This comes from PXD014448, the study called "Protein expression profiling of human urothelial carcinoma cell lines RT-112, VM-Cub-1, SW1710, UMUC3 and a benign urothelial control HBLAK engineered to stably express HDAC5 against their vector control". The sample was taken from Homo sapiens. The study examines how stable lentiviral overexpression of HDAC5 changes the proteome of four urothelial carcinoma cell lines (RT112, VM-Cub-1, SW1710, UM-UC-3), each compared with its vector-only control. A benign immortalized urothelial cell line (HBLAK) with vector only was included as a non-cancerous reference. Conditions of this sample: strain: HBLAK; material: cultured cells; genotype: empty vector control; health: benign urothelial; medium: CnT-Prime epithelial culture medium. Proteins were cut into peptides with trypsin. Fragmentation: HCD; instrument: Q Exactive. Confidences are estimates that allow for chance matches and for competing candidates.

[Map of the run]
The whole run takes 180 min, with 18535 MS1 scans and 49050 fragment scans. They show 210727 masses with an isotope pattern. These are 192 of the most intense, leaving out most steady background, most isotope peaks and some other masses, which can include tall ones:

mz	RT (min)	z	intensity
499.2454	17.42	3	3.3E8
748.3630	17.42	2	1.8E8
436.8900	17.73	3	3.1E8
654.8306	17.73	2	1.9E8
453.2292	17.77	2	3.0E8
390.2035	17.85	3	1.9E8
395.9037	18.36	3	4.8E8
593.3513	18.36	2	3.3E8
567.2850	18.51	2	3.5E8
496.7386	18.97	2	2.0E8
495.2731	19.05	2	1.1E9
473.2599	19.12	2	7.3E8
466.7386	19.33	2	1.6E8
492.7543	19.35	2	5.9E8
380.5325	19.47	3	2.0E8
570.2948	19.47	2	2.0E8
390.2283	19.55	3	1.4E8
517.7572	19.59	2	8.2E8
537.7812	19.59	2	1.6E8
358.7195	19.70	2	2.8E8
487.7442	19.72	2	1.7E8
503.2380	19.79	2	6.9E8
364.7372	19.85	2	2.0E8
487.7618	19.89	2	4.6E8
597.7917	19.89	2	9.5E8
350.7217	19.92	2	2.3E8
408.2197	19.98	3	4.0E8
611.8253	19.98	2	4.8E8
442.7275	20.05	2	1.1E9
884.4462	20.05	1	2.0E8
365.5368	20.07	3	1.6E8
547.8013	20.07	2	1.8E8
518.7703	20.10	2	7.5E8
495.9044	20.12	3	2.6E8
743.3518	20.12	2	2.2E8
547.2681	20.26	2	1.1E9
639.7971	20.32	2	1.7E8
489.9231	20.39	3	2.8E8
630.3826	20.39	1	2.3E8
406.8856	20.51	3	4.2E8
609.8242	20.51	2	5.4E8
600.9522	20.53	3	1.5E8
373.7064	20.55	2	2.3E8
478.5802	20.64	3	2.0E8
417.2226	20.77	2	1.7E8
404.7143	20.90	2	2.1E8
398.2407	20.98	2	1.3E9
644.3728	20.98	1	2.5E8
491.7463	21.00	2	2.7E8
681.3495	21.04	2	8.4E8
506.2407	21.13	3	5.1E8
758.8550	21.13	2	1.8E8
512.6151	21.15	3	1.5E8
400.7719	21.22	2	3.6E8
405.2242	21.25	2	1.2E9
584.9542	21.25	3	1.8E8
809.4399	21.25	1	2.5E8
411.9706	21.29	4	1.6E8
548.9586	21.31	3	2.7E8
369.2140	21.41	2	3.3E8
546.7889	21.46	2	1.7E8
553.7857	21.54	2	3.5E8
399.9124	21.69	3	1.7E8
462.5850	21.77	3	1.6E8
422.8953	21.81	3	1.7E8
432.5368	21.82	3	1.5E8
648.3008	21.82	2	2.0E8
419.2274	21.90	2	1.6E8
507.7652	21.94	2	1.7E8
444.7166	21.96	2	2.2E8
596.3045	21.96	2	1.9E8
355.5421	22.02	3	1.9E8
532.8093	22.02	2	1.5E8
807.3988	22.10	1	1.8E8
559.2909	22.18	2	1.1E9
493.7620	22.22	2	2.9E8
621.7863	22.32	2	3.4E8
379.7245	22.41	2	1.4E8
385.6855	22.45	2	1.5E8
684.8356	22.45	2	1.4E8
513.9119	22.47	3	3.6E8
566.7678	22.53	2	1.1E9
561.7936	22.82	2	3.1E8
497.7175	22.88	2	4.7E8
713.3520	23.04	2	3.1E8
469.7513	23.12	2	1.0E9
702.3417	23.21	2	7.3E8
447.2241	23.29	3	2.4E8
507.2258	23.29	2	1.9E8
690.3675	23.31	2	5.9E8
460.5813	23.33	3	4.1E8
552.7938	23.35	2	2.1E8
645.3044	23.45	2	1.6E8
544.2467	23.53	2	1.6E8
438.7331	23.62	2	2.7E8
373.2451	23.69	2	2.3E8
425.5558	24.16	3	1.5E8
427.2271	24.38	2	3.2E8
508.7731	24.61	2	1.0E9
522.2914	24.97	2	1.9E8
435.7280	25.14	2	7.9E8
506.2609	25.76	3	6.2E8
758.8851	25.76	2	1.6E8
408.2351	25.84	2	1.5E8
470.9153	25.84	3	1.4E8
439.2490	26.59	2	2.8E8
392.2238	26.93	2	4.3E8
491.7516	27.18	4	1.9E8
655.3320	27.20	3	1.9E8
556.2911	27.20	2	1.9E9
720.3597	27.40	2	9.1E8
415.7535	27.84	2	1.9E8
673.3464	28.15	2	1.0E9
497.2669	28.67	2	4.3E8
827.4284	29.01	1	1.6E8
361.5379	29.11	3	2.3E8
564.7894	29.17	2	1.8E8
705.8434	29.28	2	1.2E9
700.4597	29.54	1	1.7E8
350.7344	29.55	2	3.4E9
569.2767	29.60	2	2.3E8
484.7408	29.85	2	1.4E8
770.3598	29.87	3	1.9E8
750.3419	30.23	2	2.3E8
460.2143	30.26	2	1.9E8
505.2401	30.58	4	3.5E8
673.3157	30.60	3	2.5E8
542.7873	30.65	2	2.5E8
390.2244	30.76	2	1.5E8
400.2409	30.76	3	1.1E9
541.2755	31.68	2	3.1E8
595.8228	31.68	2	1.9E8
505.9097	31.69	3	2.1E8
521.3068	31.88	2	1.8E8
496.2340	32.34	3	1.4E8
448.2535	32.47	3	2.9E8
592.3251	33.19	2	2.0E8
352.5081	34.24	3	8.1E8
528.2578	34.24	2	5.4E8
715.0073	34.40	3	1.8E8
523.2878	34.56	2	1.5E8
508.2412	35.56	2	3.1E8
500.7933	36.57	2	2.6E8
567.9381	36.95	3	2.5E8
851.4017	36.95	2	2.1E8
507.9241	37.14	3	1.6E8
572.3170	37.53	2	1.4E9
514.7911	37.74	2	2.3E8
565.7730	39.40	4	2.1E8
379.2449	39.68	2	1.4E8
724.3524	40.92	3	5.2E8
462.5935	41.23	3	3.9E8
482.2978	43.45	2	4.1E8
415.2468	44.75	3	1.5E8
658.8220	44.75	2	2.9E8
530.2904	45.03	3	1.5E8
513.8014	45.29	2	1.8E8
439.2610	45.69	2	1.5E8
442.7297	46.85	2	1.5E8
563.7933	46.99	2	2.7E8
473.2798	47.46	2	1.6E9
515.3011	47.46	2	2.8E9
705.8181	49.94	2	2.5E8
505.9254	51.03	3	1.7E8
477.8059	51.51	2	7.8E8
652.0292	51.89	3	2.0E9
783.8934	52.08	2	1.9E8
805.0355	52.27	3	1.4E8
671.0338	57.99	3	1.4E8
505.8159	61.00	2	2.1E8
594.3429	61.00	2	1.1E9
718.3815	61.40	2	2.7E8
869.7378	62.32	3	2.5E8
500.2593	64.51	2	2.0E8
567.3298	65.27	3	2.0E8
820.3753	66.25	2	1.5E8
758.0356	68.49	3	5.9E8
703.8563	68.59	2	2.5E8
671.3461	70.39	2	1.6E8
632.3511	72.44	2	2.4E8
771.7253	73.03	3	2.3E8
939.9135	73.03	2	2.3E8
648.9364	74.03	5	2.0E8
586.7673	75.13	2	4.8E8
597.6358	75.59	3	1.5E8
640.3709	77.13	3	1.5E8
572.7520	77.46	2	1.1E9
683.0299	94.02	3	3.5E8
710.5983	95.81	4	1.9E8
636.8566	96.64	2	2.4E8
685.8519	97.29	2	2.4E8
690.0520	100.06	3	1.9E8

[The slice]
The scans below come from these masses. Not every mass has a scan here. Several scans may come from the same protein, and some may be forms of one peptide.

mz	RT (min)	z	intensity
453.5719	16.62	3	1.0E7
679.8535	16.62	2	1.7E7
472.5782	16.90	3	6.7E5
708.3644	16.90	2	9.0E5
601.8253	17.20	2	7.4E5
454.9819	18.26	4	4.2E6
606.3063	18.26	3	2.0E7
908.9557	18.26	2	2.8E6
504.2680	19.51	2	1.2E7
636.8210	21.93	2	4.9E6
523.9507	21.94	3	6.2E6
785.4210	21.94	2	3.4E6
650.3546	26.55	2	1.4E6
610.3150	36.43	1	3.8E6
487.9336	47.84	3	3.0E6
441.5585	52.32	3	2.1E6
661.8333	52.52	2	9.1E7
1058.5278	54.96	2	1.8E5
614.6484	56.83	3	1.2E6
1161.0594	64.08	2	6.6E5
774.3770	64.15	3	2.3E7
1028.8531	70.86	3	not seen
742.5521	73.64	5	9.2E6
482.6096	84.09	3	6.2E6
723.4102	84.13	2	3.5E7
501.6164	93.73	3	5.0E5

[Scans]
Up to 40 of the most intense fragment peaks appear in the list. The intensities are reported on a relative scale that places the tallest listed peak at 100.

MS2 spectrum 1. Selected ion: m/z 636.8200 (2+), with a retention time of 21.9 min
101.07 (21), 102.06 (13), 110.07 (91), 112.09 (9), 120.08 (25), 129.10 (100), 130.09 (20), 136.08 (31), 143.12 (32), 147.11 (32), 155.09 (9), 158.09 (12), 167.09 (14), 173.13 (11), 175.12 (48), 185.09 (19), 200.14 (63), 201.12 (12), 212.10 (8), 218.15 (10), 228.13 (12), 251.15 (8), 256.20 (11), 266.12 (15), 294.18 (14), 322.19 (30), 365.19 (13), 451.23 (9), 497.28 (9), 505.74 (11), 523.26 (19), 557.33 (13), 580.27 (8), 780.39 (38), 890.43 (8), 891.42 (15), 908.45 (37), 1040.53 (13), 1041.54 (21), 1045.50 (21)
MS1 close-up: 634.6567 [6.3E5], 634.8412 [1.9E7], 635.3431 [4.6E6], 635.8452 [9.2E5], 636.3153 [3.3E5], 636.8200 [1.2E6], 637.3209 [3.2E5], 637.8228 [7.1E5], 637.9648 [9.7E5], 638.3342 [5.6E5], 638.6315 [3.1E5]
Fragment matches: 175.12 y1; 322.19 y2; 451.23 y3; 780.39 y6; 908.45 y7; 1045.50 y8; 523.26 y8²⁺; 228.13 b2; 365.19 b3; 158.09 y1-NH3; 890.43 y7-H2O; 891.42 y7-NH3; 200.14 a2; 173.13 int(SI-CO); 201.12 int(SI); 251.15 int(LH); 266.12 int(HQ); 101.07 immonium Q; 102.06 immonium E; 110.07 immonium H; 112.09 immonium R-NH3; 120.08 immonium F
Likeliest peptide: [+57.0215]-GLHQSIEEFR - 0.70
Source protein: Plectin (PLEC, Q15149), if the peptide is right

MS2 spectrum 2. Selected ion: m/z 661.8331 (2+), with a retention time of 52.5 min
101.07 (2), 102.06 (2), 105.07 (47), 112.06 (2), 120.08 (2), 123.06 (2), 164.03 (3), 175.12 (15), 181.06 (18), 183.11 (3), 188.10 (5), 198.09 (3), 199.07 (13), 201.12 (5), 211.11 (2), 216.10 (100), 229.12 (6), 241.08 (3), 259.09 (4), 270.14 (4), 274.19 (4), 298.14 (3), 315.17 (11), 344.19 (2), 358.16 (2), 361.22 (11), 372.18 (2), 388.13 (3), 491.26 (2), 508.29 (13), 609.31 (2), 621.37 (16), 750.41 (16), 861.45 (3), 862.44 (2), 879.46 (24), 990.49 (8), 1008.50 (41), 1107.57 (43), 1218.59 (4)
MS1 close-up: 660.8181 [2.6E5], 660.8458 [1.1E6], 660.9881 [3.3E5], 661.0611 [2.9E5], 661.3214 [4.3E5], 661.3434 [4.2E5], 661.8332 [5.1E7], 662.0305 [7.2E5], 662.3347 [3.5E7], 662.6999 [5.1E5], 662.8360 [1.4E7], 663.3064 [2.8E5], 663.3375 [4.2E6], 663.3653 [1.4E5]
Fragment matches: 175.12 y1; 274.19 y2; 361.22 y3; 508.29 y4; 621.37 y5; 750.41 y6; 879.46 y7; 1008.50 y8; 1107.57 y9; 216.10 b2; 315.17 b3; 344.19 y3-NH3; 491.26 y4-NH3; 861.45 y7-H2O; 990.49 y8-H2O; 1218.59 y10-NH3; 609.31 y10-H2O²⁺; 198.09 b2-H2O; 199.07 b2-NH3; 298.14 b3-NH3; 188.10 a2; 201.12 int(VE-CO); 211.11 int(VE-H2O); 229.12 int(VE); 241.08 int(EE-H2O); 259.09 int(EE); 358.16 int(VEE); 372.18 int(EEL); 388.13 int(EEE); 101.07 immonium Q; 102.06 immonium E; 120.08 immonium F
Likeliest peptide: SQVEEELFSVR - 0.99
Source protein: Plectin (PLEC, Q15149)

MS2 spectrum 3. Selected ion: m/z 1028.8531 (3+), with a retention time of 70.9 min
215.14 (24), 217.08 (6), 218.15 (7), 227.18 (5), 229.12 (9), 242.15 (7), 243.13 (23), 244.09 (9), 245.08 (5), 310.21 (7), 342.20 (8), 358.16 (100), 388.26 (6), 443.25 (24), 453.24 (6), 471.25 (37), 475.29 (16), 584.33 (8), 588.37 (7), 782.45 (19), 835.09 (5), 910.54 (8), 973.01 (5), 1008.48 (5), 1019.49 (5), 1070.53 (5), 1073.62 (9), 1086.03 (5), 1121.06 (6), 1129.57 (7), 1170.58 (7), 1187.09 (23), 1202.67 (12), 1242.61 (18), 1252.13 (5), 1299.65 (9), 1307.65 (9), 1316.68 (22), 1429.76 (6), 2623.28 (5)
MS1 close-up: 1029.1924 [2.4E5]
Fragment matches: 218.15 y2; 388.26 y4; 475.29 y5; 588.37 y6; 782.45 y8; 910.54 y9; 1073.62 y10; 1316.68 y12; 1129.57 y20²⁺; 1187.09 y21²⁺; 1307.65 y23²⁺; 243.13 b2; 358.16 b3; 471.25 b4; 584.33 b5; 1121.06 y20-NH3²⁺; 1242.61 y22-NH3²⁺; 453.24 b4-H2O; 215.14 a2; 443.25 a4; 217.08 int(ED-CO); 227.18 int(LL); 229.12 int(DL); 242.15 int(LQ); 244.09 int(QD); 245.08 int(ED); 342.20 int(DLL)
Likeliest peptide: LEDLLQDAQDEKEQLNEYKGHLSGLAK - 0.99
Source protein: Plectin (PLEC, Q15149)

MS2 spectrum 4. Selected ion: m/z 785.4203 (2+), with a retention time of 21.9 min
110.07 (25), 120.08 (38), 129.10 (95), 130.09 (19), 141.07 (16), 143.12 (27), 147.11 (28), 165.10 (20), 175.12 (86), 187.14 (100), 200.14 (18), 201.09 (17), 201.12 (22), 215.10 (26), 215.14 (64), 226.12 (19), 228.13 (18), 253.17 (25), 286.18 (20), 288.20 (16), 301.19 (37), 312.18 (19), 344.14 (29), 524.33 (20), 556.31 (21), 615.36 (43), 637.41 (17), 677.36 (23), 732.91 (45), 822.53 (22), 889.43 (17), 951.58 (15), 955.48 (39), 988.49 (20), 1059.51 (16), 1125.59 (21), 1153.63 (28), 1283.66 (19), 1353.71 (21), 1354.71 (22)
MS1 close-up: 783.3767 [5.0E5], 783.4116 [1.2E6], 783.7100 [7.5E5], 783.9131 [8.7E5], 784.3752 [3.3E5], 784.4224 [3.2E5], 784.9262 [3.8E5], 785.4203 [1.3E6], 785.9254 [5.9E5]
Fragment matches: 175.12 y1; 615.36 y5; 1059.51 y9; 955.48 b8; 253.17 b2-NH3
Likeliest peptide: LRQLAEEDLAQQR - 0.90
Source protein: Plectin (PLEC, Q15149)

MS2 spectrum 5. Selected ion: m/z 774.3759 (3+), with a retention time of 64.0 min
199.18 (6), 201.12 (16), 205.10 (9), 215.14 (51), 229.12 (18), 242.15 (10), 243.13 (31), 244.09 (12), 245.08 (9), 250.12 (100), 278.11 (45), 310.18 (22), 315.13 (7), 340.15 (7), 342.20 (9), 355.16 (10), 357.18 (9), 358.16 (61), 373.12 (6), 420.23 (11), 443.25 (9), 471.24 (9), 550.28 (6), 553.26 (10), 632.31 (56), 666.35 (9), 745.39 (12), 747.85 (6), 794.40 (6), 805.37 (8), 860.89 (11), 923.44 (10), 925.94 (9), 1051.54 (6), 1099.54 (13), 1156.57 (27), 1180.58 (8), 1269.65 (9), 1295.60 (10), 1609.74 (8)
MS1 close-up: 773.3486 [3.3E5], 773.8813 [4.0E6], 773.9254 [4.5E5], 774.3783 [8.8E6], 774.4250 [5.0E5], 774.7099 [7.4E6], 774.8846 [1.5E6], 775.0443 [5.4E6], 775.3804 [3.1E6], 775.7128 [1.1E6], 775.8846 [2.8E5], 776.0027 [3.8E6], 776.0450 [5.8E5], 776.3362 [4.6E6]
Against scan 3, this peptide measures about 763.43 Da lighter. Shared peaks include scan 3's b2, b3 and b4. Moved by the same mass, divided by the ion's charge: scan 3's y10 to 310.18 (y2 here), y12 to 553.26 (y4 here), y20²⁺ to 747.85 (y12²⁺ here), y21²⁺ to 805.37 (y13²⁺ here), y23²⁺ to 925.94 (y15²⁺ here).
Fragment matches: 310.18 y2; 553.26 y4; 666.35 y5; 794.40 y6; 923.44 y7; 1051.54 y8; 1180.58 y9; 1295.60 y10; 747.85 y12²⁺; 1609.74 y13; 805.37 y13²⁺; 925.94 y15²⁺; 243.13 b2; 358.16 b3; 471.24 b4; 860.89 y14-NH3²⁺; 340.15 b3-H2O; 215.14 a2; 443.25 a4; 201.12 int(DL-CO); 229.12 int(DL); 242.15 int(LQ); 244.09 int(QD); 245.08 int(ED); 315.13 int(QDA); 342.20 int(DLL); 357.18 int(LQD)
Likeliest peptide: LEDLLQDAQDEKEQLNEYK - 0.99
Source protein: Plectin (PLEC, Q15149)

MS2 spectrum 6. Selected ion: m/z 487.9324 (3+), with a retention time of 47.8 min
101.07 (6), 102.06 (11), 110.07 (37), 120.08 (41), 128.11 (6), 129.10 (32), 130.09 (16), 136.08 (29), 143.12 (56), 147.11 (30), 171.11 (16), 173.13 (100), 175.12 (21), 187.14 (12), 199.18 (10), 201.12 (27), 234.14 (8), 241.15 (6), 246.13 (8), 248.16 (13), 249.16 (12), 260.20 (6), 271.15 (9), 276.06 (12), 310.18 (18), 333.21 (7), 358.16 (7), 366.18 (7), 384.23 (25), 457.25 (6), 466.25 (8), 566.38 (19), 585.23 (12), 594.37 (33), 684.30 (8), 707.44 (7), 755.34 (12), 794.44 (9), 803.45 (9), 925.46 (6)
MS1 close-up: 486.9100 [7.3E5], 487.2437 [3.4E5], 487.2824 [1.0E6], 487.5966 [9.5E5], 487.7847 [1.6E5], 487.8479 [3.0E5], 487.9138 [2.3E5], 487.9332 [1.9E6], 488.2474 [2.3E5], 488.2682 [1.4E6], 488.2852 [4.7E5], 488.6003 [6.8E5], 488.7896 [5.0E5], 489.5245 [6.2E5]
Fragment matches: 147.11 y1; 310.18 y2; 585.23 y4; 684.30 y5; 755.34 y6; 271.15 b2; 384.23 b3; 241.15 b4²⁺; 594.37 b5; 129.10 y1-H2O; 130.09 y1-NH3; 566.38 a5; 136.08 immonium Y
Likeliest peptide: [+57.0215]-GRLPLLAVC[+57.0215]DYK - 0.70
Source protein: Plectin (PLEC, Q15149), if the peptide is right

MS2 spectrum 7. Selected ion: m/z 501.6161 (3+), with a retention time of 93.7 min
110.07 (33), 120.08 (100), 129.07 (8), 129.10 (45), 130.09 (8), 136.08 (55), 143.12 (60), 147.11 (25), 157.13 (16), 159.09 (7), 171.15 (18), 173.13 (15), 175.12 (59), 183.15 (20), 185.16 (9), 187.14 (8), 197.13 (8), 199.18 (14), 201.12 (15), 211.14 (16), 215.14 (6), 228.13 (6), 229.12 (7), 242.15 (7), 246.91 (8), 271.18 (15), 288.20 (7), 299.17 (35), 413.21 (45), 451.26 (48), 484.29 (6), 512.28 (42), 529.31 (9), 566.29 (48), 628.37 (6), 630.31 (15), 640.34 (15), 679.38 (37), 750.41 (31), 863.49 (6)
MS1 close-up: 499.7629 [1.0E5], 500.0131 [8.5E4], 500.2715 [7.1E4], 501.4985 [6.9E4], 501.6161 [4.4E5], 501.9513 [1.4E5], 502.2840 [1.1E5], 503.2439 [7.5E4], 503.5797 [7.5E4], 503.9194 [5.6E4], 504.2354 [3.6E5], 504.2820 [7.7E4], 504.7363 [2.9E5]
Fragment matches: 175.12 y1; 288.20 y2; 451.26 y3; 566.29 y4; 679.38 y5; 750.41 y6; 299.17 b2; 413.21 b3; 512.28 b4; 640.34 b5; 143.12 a1; 271.18 a2; 484.29 a4; 201.12 int(LD-CO); 228.13 int(VQ); 229.12 int(LD); 242.15 int(QI); 136.08 immonium Y
Likeliest peptide: [+57.0215]-LQNVQIALDYLR - 0.75
Source protein: Plectin (PLEC, Q15149), if the peptide is right

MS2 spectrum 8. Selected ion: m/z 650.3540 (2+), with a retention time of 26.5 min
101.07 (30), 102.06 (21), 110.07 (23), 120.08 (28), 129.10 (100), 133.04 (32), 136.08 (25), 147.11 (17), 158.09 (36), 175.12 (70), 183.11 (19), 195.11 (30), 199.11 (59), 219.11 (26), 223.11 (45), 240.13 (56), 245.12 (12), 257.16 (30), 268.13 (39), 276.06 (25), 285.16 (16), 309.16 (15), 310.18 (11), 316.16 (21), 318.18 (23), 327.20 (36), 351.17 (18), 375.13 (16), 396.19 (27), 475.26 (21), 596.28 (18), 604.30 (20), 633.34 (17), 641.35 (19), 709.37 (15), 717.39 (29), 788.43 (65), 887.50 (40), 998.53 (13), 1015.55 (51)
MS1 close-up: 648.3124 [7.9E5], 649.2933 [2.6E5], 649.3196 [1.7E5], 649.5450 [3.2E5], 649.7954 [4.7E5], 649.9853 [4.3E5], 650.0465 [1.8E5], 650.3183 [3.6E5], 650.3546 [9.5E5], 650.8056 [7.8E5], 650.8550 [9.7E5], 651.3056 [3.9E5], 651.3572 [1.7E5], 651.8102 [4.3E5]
Fragment matches: 175.12 y1; 475.26 y4; 604.30 y5; 717.39 y6; 788.43 y7; 887.50 y8; 1015.55 y9; 285.16 b2; 998.53 y9-NH3; 268.13 b2-NH3; 396.19 b3-NH3; 158.09 a1; 257.16 a2; 641.35 precursor-H2O²⁺; 327.20 int(VQV); 101.07 immonium Q; 102.06 immonium E
Likeliest peptide: [+57.0215]-QVQVALETAQR - 0.35
Source protein: Plectin (PLEC, Q15149), if the peptide is right

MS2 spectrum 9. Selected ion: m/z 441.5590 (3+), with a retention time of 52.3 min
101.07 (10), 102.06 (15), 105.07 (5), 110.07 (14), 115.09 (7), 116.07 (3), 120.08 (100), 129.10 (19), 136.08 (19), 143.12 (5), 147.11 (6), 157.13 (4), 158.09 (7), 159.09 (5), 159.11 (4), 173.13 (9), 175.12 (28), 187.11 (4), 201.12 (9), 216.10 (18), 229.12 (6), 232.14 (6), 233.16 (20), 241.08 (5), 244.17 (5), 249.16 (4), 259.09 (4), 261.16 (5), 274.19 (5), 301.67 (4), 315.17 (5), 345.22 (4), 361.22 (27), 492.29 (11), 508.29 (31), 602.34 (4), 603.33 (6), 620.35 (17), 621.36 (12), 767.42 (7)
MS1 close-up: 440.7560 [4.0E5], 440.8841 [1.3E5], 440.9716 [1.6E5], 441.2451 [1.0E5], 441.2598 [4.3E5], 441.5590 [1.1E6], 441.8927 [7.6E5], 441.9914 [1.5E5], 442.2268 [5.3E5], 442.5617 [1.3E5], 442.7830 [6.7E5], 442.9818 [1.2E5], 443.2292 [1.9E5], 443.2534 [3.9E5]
The same neutral mass as scan 2, at another charge and at about the same time. Shared peaks include that scan's b2, b3, y1, y2, y3 and y4.
Fragment matches: 175.12 y1; 274.19 y2; 361.22 y3; 508.29 y4; 216.10 b2; 315.17 b3; 158.09 y1-NH3; 159.11 int(SV-CO); 187.11 int(SV); 201.12 int(VE-CO); 229.12 int(VE); 233.16 int(LF-CO); 241.08 int(EE-H2O); 259.09 int(EE); 261.16 int(LF); 101.07 immonium Q; 102.06 immonium E; 120.08 immonium F
Likeliest peptide: SQVEEELFSVR - 0.99
Source protein: Plectin (PLEC, Q15149)

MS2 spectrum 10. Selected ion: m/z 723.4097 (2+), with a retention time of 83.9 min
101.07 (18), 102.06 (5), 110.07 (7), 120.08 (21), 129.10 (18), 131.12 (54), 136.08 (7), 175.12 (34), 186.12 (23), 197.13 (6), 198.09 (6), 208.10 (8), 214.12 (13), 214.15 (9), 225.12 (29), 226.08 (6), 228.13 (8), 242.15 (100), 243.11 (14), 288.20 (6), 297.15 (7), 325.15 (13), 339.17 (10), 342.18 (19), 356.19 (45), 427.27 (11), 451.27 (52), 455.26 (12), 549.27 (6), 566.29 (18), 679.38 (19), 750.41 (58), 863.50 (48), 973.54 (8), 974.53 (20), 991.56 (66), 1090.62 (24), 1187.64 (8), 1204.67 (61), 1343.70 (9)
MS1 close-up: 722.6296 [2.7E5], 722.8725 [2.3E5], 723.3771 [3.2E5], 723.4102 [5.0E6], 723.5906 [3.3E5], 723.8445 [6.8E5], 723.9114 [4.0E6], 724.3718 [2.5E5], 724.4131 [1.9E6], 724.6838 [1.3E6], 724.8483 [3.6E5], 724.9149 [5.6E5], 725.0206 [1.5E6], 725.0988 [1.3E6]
Fragment matches: 175.12 y1; 288.20 y2; 451.27 y3; 566.29 y4; 679.38 y5; 750.41 y6; 863.50 y7; 991.56 y8; 1090.62 y9; 1204.67 y10; 242.15 b2; 356.19 b3; 455.26 b4; 549.27 y4-NH3; 973.54 y8-H2O; 974.53 y8-NH3; 1187.64 y10-NH3; 225.12 b2-NH3; 339.17 b3-NH3; 214.15 a2; 427.27 a4; 186.12 int(NV-CO); 214.12 int(NV); 228.13 int(VQ); 243.11 int(QN); 342.18 int(QNV); 101.07 immonium Q; 136.08 immonium Y
Likeliest peptide: LQNVQIALDYLR - 0.99
Source protein: Plectin (PLEC, Q15149)

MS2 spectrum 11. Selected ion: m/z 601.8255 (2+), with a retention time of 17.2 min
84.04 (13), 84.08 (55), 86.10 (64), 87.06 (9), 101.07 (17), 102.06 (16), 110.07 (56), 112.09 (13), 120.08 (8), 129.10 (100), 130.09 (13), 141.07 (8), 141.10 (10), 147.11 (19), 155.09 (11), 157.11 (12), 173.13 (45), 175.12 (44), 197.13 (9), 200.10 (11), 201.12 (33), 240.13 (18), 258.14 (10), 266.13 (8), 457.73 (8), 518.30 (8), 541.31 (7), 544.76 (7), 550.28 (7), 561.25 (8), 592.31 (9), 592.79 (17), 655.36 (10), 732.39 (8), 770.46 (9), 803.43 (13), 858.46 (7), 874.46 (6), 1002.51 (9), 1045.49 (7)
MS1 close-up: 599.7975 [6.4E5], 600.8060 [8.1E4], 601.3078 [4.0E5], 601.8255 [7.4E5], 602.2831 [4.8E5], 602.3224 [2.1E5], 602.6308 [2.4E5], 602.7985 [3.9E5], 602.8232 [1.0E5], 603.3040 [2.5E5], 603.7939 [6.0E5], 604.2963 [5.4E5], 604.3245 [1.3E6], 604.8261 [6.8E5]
Fragment matches: 147.11 y1; 732.39 y6; 803.43 y7; 1002.51 y9; 201.12 b2; 129.10 y1-H2O; 130.09 y1-NH3; 258.14 y2-NH3; 457.73 y8-NH3²⁺; 173.13 a2; 84.04 immonium E-H2O; 84.08 immonium K-NH3; 86.10 immonium L/I; 101.07 immonium Q; 102.06 immonium E
Likeliest peptide: SLAQAEAEKQK - 0.90
Source protein: Plectin (PLEC, Q15149)

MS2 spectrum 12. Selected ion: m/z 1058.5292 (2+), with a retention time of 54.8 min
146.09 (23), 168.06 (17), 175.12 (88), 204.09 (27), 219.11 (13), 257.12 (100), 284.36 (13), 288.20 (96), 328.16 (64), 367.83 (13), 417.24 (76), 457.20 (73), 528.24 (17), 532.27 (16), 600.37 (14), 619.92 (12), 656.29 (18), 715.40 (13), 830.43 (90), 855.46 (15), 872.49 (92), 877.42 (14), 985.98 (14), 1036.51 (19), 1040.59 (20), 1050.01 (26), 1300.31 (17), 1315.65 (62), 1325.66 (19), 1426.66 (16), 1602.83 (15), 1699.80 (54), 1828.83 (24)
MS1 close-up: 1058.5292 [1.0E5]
Fragment matches: 175.12 y1; 288.20 y2; 417.24 y3; 532.27 y4; 872.49 y7; 830.43 y14²⁺; 257.12 b2; 328.16 b3; 457.20 b4; 528.24 b5; 656.29 b6; 1699.80 b15; 1828.83 b16; 1315.65 y11-NH3; 985.98 y17-NH3²⁺; 1050.01 precursor-NH3²⁺
Likeliest peptide: [+57.0215]-AQAEAQQPTFDALRDELR - 0.75
Source protein: Plectin (PLEC, Q15149), if the peptide is right

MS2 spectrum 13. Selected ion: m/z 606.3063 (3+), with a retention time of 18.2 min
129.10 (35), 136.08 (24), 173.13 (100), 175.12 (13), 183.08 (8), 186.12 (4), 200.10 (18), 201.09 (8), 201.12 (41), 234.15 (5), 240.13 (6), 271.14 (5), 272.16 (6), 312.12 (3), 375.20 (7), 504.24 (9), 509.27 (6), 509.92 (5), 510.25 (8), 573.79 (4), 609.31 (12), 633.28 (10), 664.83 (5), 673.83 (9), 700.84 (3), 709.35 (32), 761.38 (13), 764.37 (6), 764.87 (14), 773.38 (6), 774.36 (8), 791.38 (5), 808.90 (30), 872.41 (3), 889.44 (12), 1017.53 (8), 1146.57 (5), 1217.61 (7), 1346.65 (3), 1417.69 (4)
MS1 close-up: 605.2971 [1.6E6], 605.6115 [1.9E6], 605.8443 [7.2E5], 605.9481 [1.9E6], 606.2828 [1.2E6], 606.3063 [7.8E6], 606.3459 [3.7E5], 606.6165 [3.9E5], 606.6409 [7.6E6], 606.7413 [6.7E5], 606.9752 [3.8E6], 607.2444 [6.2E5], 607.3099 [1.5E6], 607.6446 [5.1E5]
Relative to scan 11, the neutral mass is about 614.26 Da heavier. The peaks in common include that scan's b2. Moved by the same mass: that scan's y1 to 761.38 (y6 here), y6 to 1346.65 (y11 here), y7 to 1417.69 (y12 here).
Fragment matches: 175.12 y1; 375.20 y3; 504.24 y4; 633.28 y5; 761.38 y6; 889.44 y7; 1017.53 y8; 509.27 y8²⁺; 1146.57 y9; 573.79 y9²⁺; 1217.61 y10; 609.31 y10²⁺; 1346.65 y11; 673.83 y11²⁺; 1417.69 y12; 709.35 y12²⁺; 773.38 y13²⁺; 808.90 y14²⁺; 201.12 b2; 272.16 b3; 872.41 y7-NH3; 664.83 y11-H2O²⁺; 700.84 y12-NH3²⁺; 764.37 y13-H2O²⁺; 764.87 y13-NH3²⁺; 173.13 a2; 183.08 int(AE-H2O); 200.10 int(AQ); 201.09 int(AE); 271.14 int(AQA)
Likeliest peptide: SLAQAEAEKQKEEAER - 0.99
Source protein: Plectin (PLEC, Q15149)

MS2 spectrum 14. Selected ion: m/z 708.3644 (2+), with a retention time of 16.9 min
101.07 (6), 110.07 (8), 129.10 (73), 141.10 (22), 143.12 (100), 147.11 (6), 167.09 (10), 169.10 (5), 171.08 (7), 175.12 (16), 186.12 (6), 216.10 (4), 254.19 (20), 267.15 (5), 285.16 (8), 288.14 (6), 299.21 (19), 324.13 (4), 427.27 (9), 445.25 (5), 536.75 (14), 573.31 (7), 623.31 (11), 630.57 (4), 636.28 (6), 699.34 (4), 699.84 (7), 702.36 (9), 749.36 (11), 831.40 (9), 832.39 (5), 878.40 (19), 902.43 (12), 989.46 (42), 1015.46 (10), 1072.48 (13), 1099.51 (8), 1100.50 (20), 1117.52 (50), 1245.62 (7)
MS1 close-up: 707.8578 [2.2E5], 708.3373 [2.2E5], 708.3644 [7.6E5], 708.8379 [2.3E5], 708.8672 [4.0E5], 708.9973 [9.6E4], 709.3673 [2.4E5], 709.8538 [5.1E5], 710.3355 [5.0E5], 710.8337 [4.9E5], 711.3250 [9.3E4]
Fragment matches: 175.12 y1; 445.25 y4; 573.31 y5; 702.36 y6; 831.40 y7; 902.43 y8; 989.46 y9; 1117.52 y10; 1245.62 y11; 623.31 y11²⁺; 299.21 b2; 427.27 b3; 1099.51 y10-H2O; 1100.50 y10-NH3; 143.12 a1; 216.10 int(QS); 101.07 immonium Q
Likeliest peptide: [+57.0215]-LKQSAEEQAQAR - 0.85
Source protein: Plectin (PLEC, Q15149)

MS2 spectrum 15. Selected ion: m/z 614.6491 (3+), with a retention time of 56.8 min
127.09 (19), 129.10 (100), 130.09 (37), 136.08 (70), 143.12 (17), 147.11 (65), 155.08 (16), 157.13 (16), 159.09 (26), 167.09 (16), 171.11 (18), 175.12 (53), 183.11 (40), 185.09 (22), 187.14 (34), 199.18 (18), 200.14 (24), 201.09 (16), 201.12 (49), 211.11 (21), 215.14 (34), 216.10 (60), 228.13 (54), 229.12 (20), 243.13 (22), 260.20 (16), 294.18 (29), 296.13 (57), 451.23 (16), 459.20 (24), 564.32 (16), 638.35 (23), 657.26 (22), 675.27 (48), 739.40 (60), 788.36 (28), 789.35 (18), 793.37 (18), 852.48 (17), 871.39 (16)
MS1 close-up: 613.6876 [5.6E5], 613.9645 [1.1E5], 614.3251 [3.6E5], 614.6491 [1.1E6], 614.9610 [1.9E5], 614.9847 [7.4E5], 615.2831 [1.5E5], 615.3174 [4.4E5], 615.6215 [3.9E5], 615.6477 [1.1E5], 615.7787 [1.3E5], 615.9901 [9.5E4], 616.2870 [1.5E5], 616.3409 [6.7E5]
Fragment matches: 147.11 y1; 260.20 y2; 638.35 y5; 739.40 y6; 852.48 y7; 296.13 b2; 459.20 b3; 675.27 b5; 788.36 b6; 129.10 y1-H2O; 130.09 y1-NH3; 657.26 b5-H2O; 871.39 b7-H2O; 136.08 immonium Y
Likeliest peptide: [+57.0215]-THYSELTTLTSQYIK - 0.60; TH[+57.0215]YSELTTLTSQYIK - 0.10
These differ only in where the modification sits.
Source protein: Plectin (PLEC, Q15149), if the peptide is right

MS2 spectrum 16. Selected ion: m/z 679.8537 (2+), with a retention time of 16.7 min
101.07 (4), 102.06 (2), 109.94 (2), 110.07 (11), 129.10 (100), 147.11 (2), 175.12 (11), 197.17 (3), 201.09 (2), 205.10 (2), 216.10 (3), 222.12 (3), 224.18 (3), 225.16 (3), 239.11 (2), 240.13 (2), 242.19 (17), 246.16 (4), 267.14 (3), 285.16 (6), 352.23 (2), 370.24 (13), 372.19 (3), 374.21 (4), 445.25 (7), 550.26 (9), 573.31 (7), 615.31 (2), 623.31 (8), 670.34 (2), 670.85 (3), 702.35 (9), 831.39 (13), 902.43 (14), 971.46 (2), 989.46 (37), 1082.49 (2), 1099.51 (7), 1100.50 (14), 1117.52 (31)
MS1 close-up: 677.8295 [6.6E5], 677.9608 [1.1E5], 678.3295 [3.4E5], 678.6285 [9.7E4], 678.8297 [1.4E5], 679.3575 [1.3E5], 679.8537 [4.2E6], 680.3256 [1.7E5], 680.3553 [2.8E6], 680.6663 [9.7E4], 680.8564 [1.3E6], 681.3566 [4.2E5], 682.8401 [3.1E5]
Relative to scan 14, the neutral mass is about 57.02 Da lighter. Shared peaks include that scan's y4, y5, y6, y7, y8, y9, y10 and y11²⁺. Moved by the same mass: scan 14's b2 to 242.19, b3 to 370.24.
Fragment matches: 175.12 y1; 246.16 y2; 374.21 y3; 445.25 y4; 573.31 y5; 702.35 y6; 831.39 y7; 902.43 y8; 989.46 y9; 1117.52 y10; 623.31 y11²⁺; 242.19 b2; 370.24 b3; 971.46 y9-H2O; 1099.51 y10-H2O; 1100.50 y10-NH3; 550.26 y10-H2O²⁺; 224.18 b2-H2O; 225.16 b2-NH3; 352.23 b3-H2O; 670.85 precursor-H2O²⁺; 201.09 int(AE); 216.10 int(QS); 101.07 immonium Q; 102.06 immonium E
Likeliest peptide: LKQSAEEQAQAR - 0.99
Source protein: Plectin (PLEC, Q15149)

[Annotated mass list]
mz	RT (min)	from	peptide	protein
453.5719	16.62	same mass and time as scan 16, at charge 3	LKQSAEEQAQAR	PLEC
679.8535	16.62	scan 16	LKQSAEEQAQAR	PLEC
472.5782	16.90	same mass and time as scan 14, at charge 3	[+57.0215]-LKQSAEEQAQAR	PLEC
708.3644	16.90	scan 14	[+57.0215]-LKQSAEEQAQAR	PLEC
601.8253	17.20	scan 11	SLAQAEAEKQK	PLEC
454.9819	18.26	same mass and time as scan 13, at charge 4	SLAQAEAEKQKEEAER	PLEC
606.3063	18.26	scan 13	SLAQAEAEKQKEEAER	PLEC
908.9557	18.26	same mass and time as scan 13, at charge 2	SLAQAEAEKQKEEAER	PLEC
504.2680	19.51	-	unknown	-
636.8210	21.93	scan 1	[+57.0215]-GLHQSIEEFR (uncertain)	PLEC, if the peptide is right
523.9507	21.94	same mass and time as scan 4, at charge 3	LRQLAEEDLAQQR	PLEC
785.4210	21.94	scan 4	LRQLAEEDLAQQR	PLEC
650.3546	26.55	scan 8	[+57.0215]-QVQVALETAQR (only a guess)	PLEC, if the peptide is right
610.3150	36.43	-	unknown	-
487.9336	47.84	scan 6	[+57.0215]-GRLPLLAVC[+57.0215]DYK (uncertain)	PLEC, if the peptide is right
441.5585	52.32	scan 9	SQVEEELFSVR	PLEC
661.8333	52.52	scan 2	SQVEEELFSVR	PLEC
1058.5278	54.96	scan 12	[+57.0215]-AQAEAQQPTFDALRDELR (uncertain)	PLEC, if the peptide is right
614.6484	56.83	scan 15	[+57.0215]-THYSELTTLTSQYIK (uncertain)	PLEC, if the peptide is right
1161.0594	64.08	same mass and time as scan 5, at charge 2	LEDLLQDAQDEKEQLNEYK	PLEC
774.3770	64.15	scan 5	LEDLLQDAQDEKEQLNEYK	PLEC
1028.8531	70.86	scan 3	LEDLLQDAQDEKEQLNEYKGHLSGLAK	PLEC
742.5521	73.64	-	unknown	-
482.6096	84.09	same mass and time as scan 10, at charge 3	LQNVQIALDYLR	PLEC
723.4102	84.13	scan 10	LQNVQIALDYLR	PLEC
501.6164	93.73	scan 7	[+57.0215]-LQNVQIALDYLR (uncertain)	PLEC, if the peptide is right

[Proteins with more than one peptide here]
- Scans 2, 3, 4, 5, 9, 10, 11, 13, 14 and 16: 8 peptides of Plectin (PLEC, Q15149). These scans cover residues 237-248, 897-923, 1793-1808, 2254-2265, 2361-2371 and 2430-2442 of its 4684 residues. Scans 1, 6, 7, 8, 12 and 15 may belong here too.